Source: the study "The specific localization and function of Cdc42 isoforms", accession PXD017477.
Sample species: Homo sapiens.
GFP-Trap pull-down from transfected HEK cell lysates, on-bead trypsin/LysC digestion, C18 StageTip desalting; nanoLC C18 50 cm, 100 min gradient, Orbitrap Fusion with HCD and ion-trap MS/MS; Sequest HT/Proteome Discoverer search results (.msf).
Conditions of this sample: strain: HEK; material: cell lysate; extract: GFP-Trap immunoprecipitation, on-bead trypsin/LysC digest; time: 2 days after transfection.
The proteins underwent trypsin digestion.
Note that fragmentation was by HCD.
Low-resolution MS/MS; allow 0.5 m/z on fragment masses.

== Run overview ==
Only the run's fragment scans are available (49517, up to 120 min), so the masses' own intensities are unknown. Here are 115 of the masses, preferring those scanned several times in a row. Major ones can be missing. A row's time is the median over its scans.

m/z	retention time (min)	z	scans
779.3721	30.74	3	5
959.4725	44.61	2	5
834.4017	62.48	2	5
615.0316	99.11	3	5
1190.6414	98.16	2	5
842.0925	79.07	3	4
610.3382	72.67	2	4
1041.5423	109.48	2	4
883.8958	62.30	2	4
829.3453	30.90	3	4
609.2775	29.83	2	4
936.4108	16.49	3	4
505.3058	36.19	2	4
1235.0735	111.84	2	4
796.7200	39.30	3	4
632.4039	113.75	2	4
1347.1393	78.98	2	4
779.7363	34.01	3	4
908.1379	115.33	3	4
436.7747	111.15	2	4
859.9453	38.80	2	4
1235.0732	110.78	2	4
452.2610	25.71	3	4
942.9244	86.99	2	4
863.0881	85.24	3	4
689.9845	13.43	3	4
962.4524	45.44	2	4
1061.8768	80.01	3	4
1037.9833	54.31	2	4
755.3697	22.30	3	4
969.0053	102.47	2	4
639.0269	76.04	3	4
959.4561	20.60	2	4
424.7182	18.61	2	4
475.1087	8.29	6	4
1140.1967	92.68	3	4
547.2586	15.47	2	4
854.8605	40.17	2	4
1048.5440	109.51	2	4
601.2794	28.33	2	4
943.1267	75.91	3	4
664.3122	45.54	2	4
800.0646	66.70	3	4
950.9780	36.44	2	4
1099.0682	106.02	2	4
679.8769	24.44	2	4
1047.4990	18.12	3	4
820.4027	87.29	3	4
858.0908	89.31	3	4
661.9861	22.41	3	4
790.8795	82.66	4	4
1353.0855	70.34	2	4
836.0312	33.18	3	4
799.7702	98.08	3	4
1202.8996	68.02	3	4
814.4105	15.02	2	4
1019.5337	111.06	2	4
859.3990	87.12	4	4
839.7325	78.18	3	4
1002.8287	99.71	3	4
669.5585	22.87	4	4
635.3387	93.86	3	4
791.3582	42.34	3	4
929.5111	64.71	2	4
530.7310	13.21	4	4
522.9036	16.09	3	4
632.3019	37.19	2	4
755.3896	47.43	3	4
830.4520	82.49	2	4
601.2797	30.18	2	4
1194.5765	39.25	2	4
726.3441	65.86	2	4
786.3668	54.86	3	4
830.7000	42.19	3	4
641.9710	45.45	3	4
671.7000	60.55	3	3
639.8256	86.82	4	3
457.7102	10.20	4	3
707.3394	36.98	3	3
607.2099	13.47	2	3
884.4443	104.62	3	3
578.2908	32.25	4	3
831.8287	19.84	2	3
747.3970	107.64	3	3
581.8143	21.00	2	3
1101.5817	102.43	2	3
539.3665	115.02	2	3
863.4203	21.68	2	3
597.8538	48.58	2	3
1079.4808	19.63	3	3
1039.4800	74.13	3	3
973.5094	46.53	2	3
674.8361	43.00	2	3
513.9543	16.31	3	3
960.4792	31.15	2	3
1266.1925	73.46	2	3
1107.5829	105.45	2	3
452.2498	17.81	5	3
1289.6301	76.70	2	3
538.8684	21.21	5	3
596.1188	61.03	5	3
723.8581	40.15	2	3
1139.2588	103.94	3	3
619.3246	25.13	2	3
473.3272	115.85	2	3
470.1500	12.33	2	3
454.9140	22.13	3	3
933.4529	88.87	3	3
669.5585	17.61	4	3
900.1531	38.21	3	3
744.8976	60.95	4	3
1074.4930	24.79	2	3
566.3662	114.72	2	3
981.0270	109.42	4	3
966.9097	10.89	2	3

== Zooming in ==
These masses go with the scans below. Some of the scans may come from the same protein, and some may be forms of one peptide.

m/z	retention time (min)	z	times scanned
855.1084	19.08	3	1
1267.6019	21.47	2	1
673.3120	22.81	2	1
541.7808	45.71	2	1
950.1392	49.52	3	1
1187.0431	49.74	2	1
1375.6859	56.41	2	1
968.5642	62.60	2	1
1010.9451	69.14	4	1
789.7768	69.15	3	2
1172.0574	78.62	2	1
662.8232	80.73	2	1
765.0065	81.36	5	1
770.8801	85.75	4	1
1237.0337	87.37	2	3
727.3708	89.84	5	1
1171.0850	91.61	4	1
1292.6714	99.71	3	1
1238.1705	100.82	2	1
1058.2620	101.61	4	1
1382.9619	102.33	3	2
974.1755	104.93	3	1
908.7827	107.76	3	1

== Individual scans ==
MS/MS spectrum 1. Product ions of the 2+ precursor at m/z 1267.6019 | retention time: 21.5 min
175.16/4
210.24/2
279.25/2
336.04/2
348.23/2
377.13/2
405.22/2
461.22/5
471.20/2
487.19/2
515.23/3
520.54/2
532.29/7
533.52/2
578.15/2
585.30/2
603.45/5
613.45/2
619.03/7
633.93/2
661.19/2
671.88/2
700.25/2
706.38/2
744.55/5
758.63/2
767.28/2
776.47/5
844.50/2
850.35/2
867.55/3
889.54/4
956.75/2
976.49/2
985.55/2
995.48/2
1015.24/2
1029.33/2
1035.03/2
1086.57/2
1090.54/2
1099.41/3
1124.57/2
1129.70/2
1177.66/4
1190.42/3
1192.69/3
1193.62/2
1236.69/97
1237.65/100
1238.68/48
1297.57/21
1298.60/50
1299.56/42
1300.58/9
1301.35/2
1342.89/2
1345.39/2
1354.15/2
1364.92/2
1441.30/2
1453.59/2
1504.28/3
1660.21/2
Possible identities: not identified

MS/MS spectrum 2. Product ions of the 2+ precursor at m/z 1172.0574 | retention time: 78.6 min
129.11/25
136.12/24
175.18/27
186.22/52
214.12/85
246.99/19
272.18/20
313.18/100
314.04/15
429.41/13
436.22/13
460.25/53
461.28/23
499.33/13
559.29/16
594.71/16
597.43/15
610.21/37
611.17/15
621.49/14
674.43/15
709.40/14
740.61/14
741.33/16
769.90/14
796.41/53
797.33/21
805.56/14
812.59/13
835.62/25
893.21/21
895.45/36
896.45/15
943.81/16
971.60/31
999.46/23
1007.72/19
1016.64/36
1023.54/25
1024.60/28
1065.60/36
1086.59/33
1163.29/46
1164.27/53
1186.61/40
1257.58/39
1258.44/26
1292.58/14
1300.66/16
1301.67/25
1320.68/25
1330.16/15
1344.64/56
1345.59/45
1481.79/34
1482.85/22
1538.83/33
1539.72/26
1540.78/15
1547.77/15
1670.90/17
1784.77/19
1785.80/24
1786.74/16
Possible identities:
* NVVFVDMGHSAYQVSVCAFNR | 90%
Source protein: Heat shock 70 kDa protein 4 (HSPA4, P34932)
Peak assignments:
immonium Y	136.12
y1	175.18
a2	186.22
b2	214.12
y2-NH3	272.18
b3	313.18
y3	436.22
b4	460.25
b4 isotope	461.28
b5	559.29
y5	610.21
y5 isotope	611.17
b6	674.43
y6	709.40
y13(2+)	741.33
y14(2+)	769.90
y7	796.41
y7 isotope	797.33
b7	805.56
y15(2+)	835.62
y16(2+)	893.21
y8	895.45
y8 isotope	896.45
b9	999.46
y9	1023.54
y19(2+)	1065.60
b10	1086.59
parent-H2O(2+)	1163.29
y10	1186.61
y11	1257.58
y11 isotope	1258.44
a12	1292.58
b12	1320.68
y12	1344.64
y12 isotope	1345.59
y13	1481.79
y13 isotope	1482.85
y14	1538.83
y14 isotope	1539.72
b14	1547.77
y16	1784.77
y16 isotope	1785.80

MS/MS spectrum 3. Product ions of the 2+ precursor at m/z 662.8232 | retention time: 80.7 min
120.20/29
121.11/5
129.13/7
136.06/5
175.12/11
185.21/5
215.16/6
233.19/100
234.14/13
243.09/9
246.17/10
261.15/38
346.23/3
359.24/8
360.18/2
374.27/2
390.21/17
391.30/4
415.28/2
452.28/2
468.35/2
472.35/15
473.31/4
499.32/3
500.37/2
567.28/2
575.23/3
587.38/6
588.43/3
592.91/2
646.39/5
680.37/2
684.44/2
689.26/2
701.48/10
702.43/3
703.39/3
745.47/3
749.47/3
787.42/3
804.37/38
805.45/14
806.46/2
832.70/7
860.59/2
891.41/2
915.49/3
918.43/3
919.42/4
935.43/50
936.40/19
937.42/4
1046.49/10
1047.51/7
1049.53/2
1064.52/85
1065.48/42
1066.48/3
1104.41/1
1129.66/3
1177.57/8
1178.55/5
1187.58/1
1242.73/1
Possible identities:
* FLEMCNDLLAR | 90%
Source protein: Heat shock 70 kDa protein 4 (HSPA4, P34932)
Peak assignments:
y1	175.12
a2	233.19
b2-H2O	243.09
y2	246.17
b2	261.15
y3	359.24
y3 isotope	360.18
b3	390.21
b3 isotope	391.30
y8(2+)	468.35
y4	472.35
y4 isotope	473.31
y5	587.38
y5 isotope	588.43
y6	701.48
y6 isotope	702.43
y7-NH3	787.42
y7	804.37
y7 isotope	805.45
y8-NH3	918.43
y8	935.43
y8 isotope	936.40
y9-H2O	1046.49
y9	1064.52
y9 isotope	1065.48
y10	1177.57
y10 isotope	1178.55

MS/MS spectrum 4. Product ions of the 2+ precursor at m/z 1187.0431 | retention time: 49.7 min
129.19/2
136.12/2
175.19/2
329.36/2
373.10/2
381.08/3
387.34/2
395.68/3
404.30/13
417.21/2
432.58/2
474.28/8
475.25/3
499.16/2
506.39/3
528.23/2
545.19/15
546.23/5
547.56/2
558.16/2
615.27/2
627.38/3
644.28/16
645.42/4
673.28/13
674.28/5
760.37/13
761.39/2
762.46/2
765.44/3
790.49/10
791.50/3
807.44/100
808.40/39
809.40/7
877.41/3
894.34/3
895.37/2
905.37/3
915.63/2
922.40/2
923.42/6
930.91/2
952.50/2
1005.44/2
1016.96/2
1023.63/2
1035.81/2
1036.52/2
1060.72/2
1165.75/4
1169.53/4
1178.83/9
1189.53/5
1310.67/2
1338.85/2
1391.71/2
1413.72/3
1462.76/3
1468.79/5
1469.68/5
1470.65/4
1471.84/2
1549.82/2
Possible identities:
* (+42.01)-MENGAVYSPTTEEDPGPARGPR | 90%
Source protein: CKLF-like MARVEL transmembrane domain-containing protein 6 (CMTM6, Q9NX76)
Peak assignments:
immonium Y	136.12
y1	175.19
y3	329.36
b3	417.21
b4	474.28
b4 isotope	475.25
b5-NH3	528.23
b5	545.19
b5 isotope	546.23
b6-NH3	627.38
b6	644.28
b6 isotope	645.42
y8-NH3 or b7-NH3	790.49
y8	807.44
y8 isotope	808.40
b8-NH3	877.41
b8	894.34
y9-NH3	905.37
y9	922.40
parent-NH3(2+)	1178.83
y14-NH3	1462.76

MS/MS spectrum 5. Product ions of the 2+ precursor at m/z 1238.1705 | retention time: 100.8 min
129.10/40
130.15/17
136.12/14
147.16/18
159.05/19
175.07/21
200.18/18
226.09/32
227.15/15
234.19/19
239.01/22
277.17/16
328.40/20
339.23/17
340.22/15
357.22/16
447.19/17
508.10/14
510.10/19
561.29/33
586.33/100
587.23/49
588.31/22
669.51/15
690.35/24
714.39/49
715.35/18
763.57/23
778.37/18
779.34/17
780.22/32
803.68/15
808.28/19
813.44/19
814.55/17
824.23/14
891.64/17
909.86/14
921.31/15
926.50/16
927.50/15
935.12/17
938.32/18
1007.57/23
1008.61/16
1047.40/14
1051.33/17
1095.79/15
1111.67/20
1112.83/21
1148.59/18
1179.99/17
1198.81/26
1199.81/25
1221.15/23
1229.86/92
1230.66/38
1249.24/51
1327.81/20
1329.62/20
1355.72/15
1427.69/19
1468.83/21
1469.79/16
Possible identities:
* QQLLTLRELEMIGFIENNVSK | 99%
Source protein: Pachytene checkpoint protein 2 homolog (TRIP13, Q15645)
Peak assignments:
y1-H2O	129.10
y1	147.16
y2	234.19
b2-H2O	239.01
y4	447.19
y5	561.29
a6	669.51
y6	690.35
b13(2+)	763.57
y9	1007.57
y9 isotope	1008.61
b9	1095.79
b11	1355.72
b12	1468.83
b12 isotope	1469.79

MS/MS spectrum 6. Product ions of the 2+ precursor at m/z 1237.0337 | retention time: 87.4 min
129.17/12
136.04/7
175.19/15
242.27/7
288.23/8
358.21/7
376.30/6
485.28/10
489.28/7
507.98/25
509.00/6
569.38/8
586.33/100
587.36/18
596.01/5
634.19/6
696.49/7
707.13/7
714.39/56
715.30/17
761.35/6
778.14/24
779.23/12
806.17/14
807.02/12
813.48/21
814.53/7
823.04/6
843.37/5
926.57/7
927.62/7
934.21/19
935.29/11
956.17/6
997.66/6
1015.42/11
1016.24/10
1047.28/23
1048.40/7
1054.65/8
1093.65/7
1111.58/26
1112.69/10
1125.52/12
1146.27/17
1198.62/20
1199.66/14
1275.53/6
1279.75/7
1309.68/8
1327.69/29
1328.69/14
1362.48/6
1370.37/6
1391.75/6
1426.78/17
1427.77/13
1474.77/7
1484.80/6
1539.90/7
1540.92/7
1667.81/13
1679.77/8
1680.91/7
Possible identities: no reliable match

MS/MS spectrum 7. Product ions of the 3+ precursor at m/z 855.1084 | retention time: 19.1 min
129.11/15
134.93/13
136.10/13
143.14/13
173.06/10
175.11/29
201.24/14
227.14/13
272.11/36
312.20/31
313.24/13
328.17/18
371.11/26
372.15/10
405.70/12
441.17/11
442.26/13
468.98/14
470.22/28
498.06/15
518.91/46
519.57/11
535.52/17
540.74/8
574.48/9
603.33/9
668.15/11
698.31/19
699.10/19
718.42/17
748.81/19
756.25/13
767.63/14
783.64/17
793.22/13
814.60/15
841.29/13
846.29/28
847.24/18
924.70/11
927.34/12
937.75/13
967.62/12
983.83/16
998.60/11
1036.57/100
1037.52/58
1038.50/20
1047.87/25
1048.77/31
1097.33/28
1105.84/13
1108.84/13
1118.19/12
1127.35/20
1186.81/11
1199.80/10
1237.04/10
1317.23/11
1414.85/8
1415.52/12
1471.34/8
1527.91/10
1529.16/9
Possible identities:
* AAEVVKNTNAAEESLPEIQKEHR | 99%
Source protein: Structural maintenance of chromosomes protein 4 (SMC4, Q9NTJ3)
Peak assignments:
b2	143.14
y1	175.11
b3	272.11
y2	312.20
b4	371.11
y6(2+)	405.70
y3	441.17
a5	442.26
b5	470.22
y8(2+)	518.91
b11(2+)	535.52
y13(2+)	783.64
b9	927.34
y17(2+)	983.83
b10	998.60
y8	1036.57
y8 isotope	1037.52
y18(2+)	1047.87
y19(2+)	1097.33
b15	1527.91

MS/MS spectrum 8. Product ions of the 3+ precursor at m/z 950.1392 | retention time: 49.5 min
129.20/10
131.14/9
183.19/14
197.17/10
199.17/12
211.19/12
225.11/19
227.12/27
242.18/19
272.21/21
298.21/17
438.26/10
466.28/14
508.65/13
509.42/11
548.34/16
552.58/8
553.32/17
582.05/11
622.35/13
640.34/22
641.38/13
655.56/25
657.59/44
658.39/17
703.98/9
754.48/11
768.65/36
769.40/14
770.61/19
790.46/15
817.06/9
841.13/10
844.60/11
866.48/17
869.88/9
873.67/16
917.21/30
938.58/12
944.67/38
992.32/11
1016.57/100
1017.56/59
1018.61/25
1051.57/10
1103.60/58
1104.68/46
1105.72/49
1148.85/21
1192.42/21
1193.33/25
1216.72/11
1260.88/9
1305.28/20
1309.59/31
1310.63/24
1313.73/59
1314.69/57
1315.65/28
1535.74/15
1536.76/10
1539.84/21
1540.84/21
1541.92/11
Possible identities: no confident match

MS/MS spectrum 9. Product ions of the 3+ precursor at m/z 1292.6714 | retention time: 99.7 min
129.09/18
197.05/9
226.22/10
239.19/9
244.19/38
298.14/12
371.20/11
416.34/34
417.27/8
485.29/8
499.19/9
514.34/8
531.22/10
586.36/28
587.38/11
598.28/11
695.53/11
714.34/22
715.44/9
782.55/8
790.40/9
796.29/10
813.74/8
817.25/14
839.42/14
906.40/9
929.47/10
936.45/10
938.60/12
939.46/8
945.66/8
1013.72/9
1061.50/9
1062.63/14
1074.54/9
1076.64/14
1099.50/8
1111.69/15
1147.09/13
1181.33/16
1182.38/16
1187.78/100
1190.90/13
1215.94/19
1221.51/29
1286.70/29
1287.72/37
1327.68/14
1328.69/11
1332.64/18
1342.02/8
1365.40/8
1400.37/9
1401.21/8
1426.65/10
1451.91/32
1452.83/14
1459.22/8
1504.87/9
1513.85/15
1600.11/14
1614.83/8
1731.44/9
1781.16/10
Possible identities: no confident match

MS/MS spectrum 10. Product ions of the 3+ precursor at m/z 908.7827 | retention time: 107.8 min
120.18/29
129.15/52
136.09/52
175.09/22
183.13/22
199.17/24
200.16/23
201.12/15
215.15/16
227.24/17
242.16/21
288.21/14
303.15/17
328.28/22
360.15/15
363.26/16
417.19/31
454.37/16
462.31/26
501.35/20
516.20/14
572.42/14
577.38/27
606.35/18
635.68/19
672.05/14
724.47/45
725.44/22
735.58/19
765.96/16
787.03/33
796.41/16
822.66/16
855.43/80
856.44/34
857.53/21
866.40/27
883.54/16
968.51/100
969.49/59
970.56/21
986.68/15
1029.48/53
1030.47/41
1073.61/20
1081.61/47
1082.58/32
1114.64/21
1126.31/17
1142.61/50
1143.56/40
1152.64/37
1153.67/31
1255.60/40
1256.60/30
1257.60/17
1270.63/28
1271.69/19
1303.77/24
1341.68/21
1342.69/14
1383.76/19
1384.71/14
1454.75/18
Possible identities:
* FGGLRDGYYIQAQCAIIMFDVTSR | 90%
Source protein: GTP-binding nuclear protein Ran (RAN, P62826)
Peak assignments:
immonium F	120.18
immonium Y	136.09
y1	175.09
y3	363.26
y4	462.31
y5	577.38
y6	724.47
y6 isotope	725.44
b13(2+)	735.58
b14(2+)	787.03
b15(2+)	822.66
y7	855.43
y7 isotope	856.44
b8	866.40
y8	968.51
y8 isotope	969.49
b9	1029.48
b9 isotope	1030.47
y9	1081.61
y9 isotope	1082.58
a10	1114.64
b10	1142.61
b10 isotope	1143.56
y10	1152.64
y10 isotope	1153.67
y11	1255.60
y11 isotope	1256.60
b11	1270.63
b11 isotope	1271.69
b12	1341.68
b12 isotope	1342.69
y12	1383.76
y12 isotope	1384.71
y13	1454.75

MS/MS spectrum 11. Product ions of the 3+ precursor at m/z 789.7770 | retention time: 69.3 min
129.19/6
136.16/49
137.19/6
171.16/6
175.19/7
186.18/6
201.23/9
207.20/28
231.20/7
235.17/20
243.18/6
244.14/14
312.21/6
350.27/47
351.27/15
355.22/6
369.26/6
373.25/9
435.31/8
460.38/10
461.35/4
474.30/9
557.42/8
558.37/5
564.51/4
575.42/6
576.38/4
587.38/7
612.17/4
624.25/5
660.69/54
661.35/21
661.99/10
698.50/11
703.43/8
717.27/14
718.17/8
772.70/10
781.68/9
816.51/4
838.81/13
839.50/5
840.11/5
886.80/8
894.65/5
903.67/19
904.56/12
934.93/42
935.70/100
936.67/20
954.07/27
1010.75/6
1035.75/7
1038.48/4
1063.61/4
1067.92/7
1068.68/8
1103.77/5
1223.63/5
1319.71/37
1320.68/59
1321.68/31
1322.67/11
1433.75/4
Possible identities: unidentified

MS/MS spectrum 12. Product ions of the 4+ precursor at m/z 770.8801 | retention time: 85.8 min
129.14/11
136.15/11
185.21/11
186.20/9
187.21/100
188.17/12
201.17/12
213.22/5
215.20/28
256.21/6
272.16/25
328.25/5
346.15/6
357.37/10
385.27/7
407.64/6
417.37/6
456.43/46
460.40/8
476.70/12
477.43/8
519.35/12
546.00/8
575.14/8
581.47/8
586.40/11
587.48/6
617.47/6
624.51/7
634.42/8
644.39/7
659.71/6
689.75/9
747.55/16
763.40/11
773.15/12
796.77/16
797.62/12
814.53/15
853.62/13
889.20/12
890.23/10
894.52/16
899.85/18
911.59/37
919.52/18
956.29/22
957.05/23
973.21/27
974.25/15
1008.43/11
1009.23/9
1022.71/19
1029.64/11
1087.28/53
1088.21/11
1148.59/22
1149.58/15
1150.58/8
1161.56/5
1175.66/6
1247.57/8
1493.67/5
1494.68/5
Possible identities:
* TLGLYGKDQQEAALVDMVNDGVEDLRCK | 90%
Source protein: Glutathione S-transferase P (GSTP1, P09211)
Peak assignments:
y1-H2O	129.14
immonium Y	136.15
a2	187.21
b2	215.20
b3	272.16
b4	385.27
y8(2+)	460.40
y4	519.35
y11(2+)	624.51
y5	634.42
y18(3+)	659.71
y13(2+)	747.55
y6	763.40
y14(2+)	796.77
y15(2+)	853.62
y16(2+)	889.20
y24(3+)	899.85
y8	919.52
y26(3+)	956.29
y10	1148.59
y10 isotope	1149.58
y11	1247.57
y13	1493.67
y13 isotope	1494.68

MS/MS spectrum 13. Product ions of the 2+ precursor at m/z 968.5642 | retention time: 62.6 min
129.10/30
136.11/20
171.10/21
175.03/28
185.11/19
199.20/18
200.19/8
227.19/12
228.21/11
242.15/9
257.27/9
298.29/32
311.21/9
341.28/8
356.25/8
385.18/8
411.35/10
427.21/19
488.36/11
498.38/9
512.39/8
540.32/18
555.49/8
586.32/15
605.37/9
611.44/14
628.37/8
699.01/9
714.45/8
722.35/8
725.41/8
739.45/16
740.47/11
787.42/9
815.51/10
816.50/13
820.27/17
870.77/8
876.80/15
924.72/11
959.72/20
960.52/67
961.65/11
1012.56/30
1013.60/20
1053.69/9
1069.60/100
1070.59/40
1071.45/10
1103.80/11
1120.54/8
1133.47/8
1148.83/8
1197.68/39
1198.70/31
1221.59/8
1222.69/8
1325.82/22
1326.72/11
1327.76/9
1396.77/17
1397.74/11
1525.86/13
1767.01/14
Possible identities:
* ALLLEAQKGPVSLQEAIR | 99%
Source protein: Mitochondrial potassium channel (CCDC51, Q96ER9)
Peak assignments:
y1	175.03
b2	185.11
b3	298.29
y3-H2O	341.28
b4	411.35
y4	488.36
a5	512.39
b5	540.32
b6	611.44
y13(2+)	699.01
b7-NH3	722.35
b7	739.45
y7	816.50
y15(2+)	820.27
y16(2+)	876.80
parent-H2O(2+)	959.72
parent-NH3(2+)	960.52
y9	1012.56
y9 isotope	1013.60
y10	1069.60
y10 isotope	1070.59
b11	1120.54
y11	1197.68
y11 isotope	1198.70
y12	1325.82
y12 isotope	1326.72
y13	1396.77
y13 isotope	1397.74
y14	1525.86

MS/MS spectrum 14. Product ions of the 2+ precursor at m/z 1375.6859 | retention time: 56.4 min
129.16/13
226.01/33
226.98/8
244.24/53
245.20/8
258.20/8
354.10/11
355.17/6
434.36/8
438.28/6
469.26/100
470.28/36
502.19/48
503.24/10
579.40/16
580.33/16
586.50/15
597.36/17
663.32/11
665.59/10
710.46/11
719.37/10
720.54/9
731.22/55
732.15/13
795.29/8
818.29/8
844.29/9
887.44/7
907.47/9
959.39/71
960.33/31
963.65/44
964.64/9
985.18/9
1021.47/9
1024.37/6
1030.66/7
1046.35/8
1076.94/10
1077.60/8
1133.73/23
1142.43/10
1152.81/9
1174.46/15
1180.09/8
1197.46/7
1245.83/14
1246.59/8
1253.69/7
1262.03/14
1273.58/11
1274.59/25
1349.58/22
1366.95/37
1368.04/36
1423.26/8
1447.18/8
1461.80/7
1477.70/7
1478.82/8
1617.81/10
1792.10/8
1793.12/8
Possible identities:
* TREDNDLDSQVSQEGLGPVLQPQPK | 99%
Source protein: HCLS1-associated protein X-1 (HAX1, O00165)
Peak assignments:
y1-H2O	129.16
y2	244.24
b2	258.20
y4	469.26
y4 isotope	470.28
b4	502.19
b4 isotope	503.24
y5-H2O	579.40
y5	597.36
y6	710.46
b6	731.22
b6 isotope	732.15
b7	844.29
y17-H2O(2+)	887.44
b8	959.39
b8 isotope	960.33
y9	963.65
y9 isotope	964.64
b9	1046.35
b20(2+)	1077.60
y11	1133.73
b10	1174.46
b11	1273.58
parent-H2O(2+)	1366.95
y14	1477.70
y14 isotope	1478.82
b14	1617.81
y17	1792.10
y17 isotope	1793.12

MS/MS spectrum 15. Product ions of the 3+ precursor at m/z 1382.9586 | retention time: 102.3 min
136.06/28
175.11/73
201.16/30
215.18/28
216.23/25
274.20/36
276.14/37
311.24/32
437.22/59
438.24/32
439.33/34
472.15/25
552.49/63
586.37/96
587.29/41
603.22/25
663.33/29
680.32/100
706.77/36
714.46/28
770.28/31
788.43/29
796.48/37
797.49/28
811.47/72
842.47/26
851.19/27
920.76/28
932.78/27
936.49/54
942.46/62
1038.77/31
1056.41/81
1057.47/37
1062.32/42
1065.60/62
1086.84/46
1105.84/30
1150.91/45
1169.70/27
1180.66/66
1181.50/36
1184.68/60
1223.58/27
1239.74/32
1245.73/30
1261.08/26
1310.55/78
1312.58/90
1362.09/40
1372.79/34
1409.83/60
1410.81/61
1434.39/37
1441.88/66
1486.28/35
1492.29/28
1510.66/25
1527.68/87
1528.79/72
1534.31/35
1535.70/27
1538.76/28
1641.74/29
Possible identities:
* SVFSERTEESSAVQYFQFYGYLSQQQNMMQDYVR at M+1 | 45%
* SVFSERTEESSAVQ(+0.98)YFQFYGYLSQQQNMMQDYVR | 40%
The extra dalton could be deamidation or an isotope peak.
Source protein: Histone-arginine methyltransferase CARM1 (CARM1, Q86X55), if the peptide is right
Peak assignments under the best match:
immonium Y	136.06
y1	175.11
y2	274.20
y3	437.22
y7(2+)	472.15
y4	552.49
y5-NH3	663.33
y5	680.32
y6	811.47
b15(2+)	851.19
b8	936.49
y7	942.46
y8	1056.41
y8 isotope	1057.47
b18(2+)	1062.32
b9	1065.60
y9	1184.68
y19(2+)	1223.58
b11	1239.74
b12 or b22(2+)	1310.55
y10	1312.58
b13 or y22-H2O(2+)	1409.83
y12-NH3	1510.66
y12	1527.68
y12 isotope	1528.79

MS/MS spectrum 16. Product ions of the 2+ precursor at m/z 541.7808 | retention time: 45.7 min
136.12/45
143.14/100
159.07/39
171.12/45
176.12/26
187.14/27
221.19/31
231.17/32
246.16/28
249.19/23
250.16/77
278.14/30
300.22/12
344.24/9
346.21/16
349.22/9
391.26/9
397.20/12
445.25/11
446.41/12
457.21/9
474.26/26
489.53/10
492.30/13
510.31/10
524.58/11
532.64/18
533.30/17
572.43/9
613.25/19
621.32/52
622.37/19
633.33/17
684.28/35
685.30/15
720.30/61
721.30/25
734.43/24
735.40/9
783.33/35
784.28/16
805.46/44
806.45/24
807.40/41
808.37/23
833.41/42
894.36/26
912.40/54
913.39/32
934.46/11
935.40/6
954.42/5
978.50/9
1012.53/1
Possible identities:
* NYAELTIMK | 50%
Source protein: CLIP-associating protein 1 (CLASP1, Q7Z460), if the peptide is right
Peak assignments:
immonium Y	136.12
a2	250.16
b2 or y2	278.14
b3	349.22
y3	391.26
y4-H2O	474.26
y4	492.30
parent-H2O(2+)	532.64
y6	734.43
y6 isotope	735.40
y7	805.46
y7 isotope	806.45

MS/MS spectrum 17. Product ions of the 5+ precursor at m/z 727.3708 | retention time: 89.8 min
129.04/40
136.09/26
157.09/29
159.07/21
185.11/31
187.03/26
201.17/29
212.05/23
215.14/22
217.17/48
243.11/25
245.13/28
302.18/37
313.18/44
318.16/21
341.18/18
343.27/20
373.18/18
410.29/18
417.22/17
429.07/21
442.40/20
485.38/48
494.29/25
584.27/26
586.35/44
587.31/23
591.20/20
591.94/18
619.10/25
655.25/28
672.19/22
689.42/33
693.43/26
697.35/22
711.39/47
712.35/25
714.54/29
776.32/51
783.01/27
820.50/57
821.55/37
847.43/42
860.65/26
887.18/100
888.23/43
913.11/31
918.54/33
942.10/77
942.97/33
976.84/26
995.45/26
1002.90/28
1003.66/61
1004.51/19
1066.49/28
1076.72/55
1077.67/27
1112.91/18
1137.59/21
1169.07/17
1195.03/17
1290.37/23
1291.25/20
Possible identities:
* LAQIEGVVPFGANNAFTMPLHMTFWGKEENRK | 90%
Source protein: Helicase-like transcription factor (HLTF, Q14527)
Peak assignments:
y1-H2O	129.04
a2 or b3(2+)	157.09
immonium W	159.07
b2	185.11
b3	313.18
y3	417.22
b7-H2O	693.43
b7	711.39
b7 isotope	712.35
y22(3+) or y7	860.65
y14(2+)	887.18
y24(3+)	942.10
y16(2+)	1002.90
y17(2+)	1076.72
y19(2+)	1169.07
y22(2+)	1290.37

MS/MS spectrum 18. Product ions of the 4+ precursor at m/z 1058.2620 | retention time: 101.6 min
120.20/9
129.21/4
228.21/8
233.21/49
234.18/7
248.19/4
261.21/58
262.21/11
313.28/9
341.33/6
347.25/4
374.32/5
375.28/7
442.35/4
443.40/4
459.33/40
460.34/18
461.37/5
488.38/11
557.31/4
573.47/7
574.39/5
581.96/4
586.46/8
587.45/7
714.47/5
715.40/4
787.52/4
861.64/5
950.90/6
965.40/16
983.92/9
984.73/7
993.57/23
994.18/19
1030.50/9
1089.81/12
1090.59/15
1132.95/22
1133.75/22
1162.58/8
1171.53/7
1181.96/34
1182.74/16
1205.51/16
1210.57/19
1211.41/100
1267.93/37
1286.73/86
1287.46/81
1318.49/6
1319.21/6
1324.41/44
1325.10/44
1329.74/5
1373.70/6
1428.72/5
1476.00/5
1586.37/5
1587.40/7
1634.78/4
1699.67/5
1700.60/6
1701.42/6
Possible identities:
* LFIGGLSFETTDESLRSHFEQWGTLTDCVVMRDPNTK | 90%
Source protein: Heterogeneous nuclear ribonucleoprotein A1 (HNRNPA1, P09651) (or a close relative)
Peak assignments:
immonium F	120.20
y1-H2O	129.21
a2	233.21
y2	248.19
b2	261.21
b3	374.32
y4-NH3	442.35
y4	459.33
b5	488.38
y5-NH3	557.31
a6	573.47
y10(2+)	581.96
y7	861.64
y25(3+)	983.92
y28(3+)	1089.81
y29(3+)	1132.95
y10	1162.58
y30(3+)	1181.96
y31(3+)	1210.57
y34(3+)	1286.73
y35(3+)	1324.41
b28(2+)	1586.37

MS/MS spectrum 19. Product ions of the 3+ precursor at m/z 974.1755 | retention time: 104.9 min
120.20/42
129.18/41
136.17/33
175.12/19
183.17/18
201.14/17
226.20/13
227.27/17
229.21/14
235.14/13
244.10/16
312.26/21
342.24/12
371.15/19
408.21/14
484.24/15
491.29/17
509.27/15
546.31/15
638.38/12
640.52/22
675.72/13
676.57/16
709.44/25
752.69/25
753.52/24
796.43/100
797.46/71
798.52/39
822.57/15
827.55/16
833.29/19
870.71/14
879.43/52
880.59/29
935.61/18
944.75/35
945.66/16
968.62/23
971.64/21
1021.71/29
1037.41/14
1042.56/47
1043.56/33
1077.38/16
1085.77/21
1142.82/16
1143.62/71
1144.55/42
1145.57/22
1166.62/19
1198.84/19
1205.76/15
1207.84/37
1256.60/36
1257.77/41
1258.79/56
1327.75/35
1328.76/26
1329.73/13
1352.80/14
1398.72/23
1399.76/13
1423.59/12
Possible identities:
* TRENPVVPIGCLATAAALTYGLYSFHR | 90%
Source protein: HIG1 domain family member 2A, mitochondrial (HIGD2A, Q9BW72)
Peak assignments:
immonium F	120.20
immonium Y	136.17
y1	175.12
y2	312.26
b4-NH3	484.24
y4	546.31
b12(2+)	640.52
y5	709.44
b7	796.43
y6	822.57
b17(2+)	833.29
y7	879.43
y7 isotope	880.59
b20(2+)	1021.71
y8	1042.56
y8 isotope	1043.56
y9	1143.62
y9 isotope	1144.55
b11	1166.62
y10	1256.60
y24-H2O(2+)	1258.79
y11	1327.75
y11 isotope	1328.76
y12	1398.72
y12 isotope	1399.76

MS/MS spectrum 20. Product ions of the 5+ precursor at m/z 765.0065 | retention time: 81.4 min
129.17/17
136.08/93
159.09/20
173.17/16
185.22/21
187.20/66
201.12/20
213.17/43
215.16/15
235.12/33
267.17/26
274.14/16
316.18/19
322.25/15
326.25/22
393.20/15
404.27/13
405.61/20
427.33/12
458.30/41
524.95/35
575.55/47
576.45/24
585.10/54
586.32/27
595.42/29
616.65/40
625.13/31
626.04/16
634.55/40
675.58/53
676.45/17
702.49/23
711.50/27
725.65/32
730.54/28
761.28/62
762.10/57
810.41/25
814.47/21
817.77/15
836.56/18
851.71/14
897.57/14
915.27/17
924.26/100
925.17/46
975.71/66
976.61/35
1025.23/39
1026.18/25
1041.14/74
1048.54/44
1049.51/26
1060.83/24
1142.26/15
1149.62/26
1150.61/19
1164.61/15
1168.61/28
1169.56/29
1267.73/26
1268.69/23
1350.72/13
Possible identities:
* VGTETVRAPGSLVISAYAVCPDITATVTPDLKHPEGR | 90%
Source protein: Phosphoribosylformylglycinamidine synthase (PFAS, O15067)
Peak assignments:
a2	129.17
immonium Y	136.08
y2-NH3	215.16
y4	458.30
y9(2+)	524.95
y10(2+)	575.55
b12(2+)	585.10
y5	595.42
y11(2+)	625.13
b13(2+)	634.55
y12(2+)	675.58
b8	814.47
y7	836.56
b17(2+)	851.71
y17(2+)	924.26
y18(2+)	975.71
y19(2+)	1025.23
y9	1048.54
y9 isotope	1049.51
y20(2+)	1060.83
y10	1149.62
b12	1168.61
b13	1267.73
b13 isotope	1268.69

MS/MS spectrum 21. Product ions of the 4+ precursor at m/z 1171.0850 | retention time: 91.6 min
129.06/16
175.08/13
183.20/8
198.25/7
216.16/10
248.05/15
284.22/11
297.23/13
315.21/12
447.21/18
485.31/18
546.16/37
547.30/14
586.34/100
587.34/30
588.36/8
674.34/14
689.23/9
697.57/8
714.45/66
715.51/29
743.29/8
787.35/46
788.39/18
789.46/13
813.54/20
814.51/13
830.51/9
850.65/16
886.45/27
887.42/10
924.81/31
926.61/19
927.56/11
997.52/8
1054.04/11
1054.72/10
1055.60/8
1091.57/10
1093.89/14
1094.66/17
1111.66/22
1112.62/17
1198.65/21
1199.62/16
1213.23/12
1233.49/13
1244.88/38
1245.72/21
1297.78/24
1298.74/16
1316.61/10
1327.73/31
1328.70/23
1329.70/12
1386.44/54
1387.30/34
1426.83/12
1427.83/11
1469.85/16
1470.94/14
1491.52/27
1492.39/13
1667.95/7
Possible identities: unassigned

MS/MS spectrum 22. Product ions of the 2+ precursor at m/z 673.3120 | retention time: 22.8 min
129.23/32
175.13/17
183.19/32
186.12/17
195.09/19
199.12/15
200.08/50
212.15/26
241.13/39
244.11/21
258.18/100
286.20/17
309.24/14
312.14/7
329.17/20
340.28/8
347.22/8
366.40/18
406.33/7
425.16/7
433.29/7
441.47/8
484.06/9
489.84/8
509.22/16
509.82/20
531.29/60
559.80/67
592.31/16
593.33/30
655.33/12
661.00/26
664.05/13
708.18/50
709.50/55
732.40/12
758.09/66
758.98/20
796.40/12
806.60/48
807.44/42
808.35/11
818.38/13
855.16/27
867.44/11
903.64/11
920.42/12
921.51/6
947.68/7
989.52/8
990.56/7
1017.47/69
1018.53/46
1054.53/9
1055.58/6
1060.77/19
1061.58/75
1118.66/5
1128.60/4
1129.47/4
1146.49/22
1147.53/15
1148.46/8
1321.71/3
Possible identities:
* AQEPLVDGCSGGGR | 90%
Source protein: Endoplasmic reticulum metallopeptidase 1 (ERMP1, Q7Z2K6)
Peak assignments:
y1	175.13
b2	200.08
b3-NH3	312.14
b3	329.17
y5	433.29
y11(2+)	509.22
y7	593.33
y8	708.18
y10	920.42
y10 isotope	921.51
y11	1017.47
y11 isotope	1018.53
y12-H2O	1128.60
y12-NH3	1129.47
y12	1146.49
y12 isotope	1147.53

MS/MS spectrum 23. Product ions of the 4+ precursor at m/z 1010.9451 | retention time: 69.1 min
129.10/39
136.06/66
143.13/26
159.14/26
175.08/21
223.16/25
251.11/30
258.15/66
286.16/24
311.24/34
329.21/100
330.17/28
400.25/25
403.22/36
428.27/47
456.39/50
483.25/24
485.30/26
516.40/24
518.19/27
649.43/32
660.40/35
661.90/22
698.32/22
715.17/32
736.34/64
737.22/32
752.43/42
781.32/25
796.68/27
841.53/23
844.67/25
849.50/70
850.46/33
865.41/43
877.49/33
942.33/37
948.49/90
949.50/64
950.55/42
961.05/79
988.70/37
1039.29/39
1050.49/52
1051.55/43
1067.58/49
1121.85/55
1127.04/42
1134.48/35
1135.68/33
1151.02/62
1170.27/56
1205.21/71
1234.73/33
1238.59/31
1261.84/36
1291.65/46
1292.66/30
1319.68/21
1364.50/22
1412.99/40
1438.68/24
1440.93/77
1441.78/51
Possible identities:
* SAVAVYSYSCEGPEEESEDDSHLEGRDPDIWHVGFK at M+1 | 40%
Source protein: Alpha-ketoglutarate-dependent dioxygenase FTO (FTO, Q9C0B1), if the peptide is right
Peak assignments:
y1-H2O	129.10
immonium Y	136.06
b3	258.15
b4	329.21
a5	400.25
b5	428.27
b10(2+)	516.40
b8	841.53
y25(3+)	961.05
y29(3+)	1121.85
y20(2+)	1170.27
y31(3+)	1205.21
y21(2+)	1234.73
y33(3+)	1261.84
y25(2+)	1440.93

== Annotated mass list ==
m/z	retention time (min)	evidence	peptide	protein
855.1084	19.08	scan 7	AAEVVKNTNAAEESLPEIQKEHR	SMC4
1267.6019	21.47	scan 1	unassigned	-
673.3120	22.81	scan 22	AQEPLVDGCSGGGR	ERMP1
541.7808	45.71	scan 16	NYAELTIMK (only a guess)	CLASP1, if the peptide is right
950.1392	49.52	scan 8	unassigned	-
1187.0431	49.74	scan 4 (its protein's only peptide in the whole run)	(+42.01)-MENGAVYSPTTEEDPGPARGPR	CMTM6 (rests on one peptide)
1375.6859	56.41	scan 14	TREDNDLDSQVSQEGLGPVLQPQPK	HAX1
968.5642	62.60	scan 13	ALLLEAQKGPVSLQEAIR	CCDC51
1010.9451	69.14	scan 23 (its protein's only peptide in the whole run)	SAVAVYSYSCEGPEEESEDDSHLEGRDPDIWHVGFK at M+1 (only a guess)	FTO, if the peptide is right (rests on one peptide)
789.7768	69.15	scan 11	unassigned	-
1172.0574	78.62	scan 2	NVVFVDMGHSAYQVSVCAFNR	HSPA4
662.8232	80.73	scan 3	FLEMCNDLLAR	HSPA4
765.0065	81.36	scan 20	VGTETVRAPGSLVISAYAVCPDITATVTPDLKHPEGR	PFAS
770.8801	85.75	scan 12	TLGLYGKDQQEAALVDMVNDGVEDLRCK	GSTP1
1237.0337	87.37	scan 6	unassigned	-
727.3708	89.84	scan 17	LAQIEGVVPFGANNAFTMPLHMTFWGKEENRK	HLTF
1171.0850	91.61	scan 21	unassigned	-
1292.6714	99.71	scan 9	unassigned	-
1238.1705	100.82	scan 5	QQLLTLRELEMIGFIENNVSK	TRIP13
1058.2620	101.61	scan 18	LFIGGLSFETTDESLRSHFEQWGTLTDCVVMRDPNTK	HNRNPA1 (or a close relative)
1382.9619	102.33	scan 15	SVFSERTEESSAVQYFQFYGYLSQQQNMMQDYVR at M+1 (only a guess)	CARM1, if the peptide is right
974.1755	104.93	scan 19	TRENPVVPIGCLATAAALTYGLYSFHR	HIGD2A
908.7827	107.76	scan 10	FGGLRDGYYIQAQCAIIMFDVTSR	RAN

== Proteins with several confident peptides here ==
- Scans 2 and 3: 2 peptides of Heat shock 70 kDa protein 4 (HSPA4, P34932). These scans cover residues 197-217 and 306-316 of its 840 residues.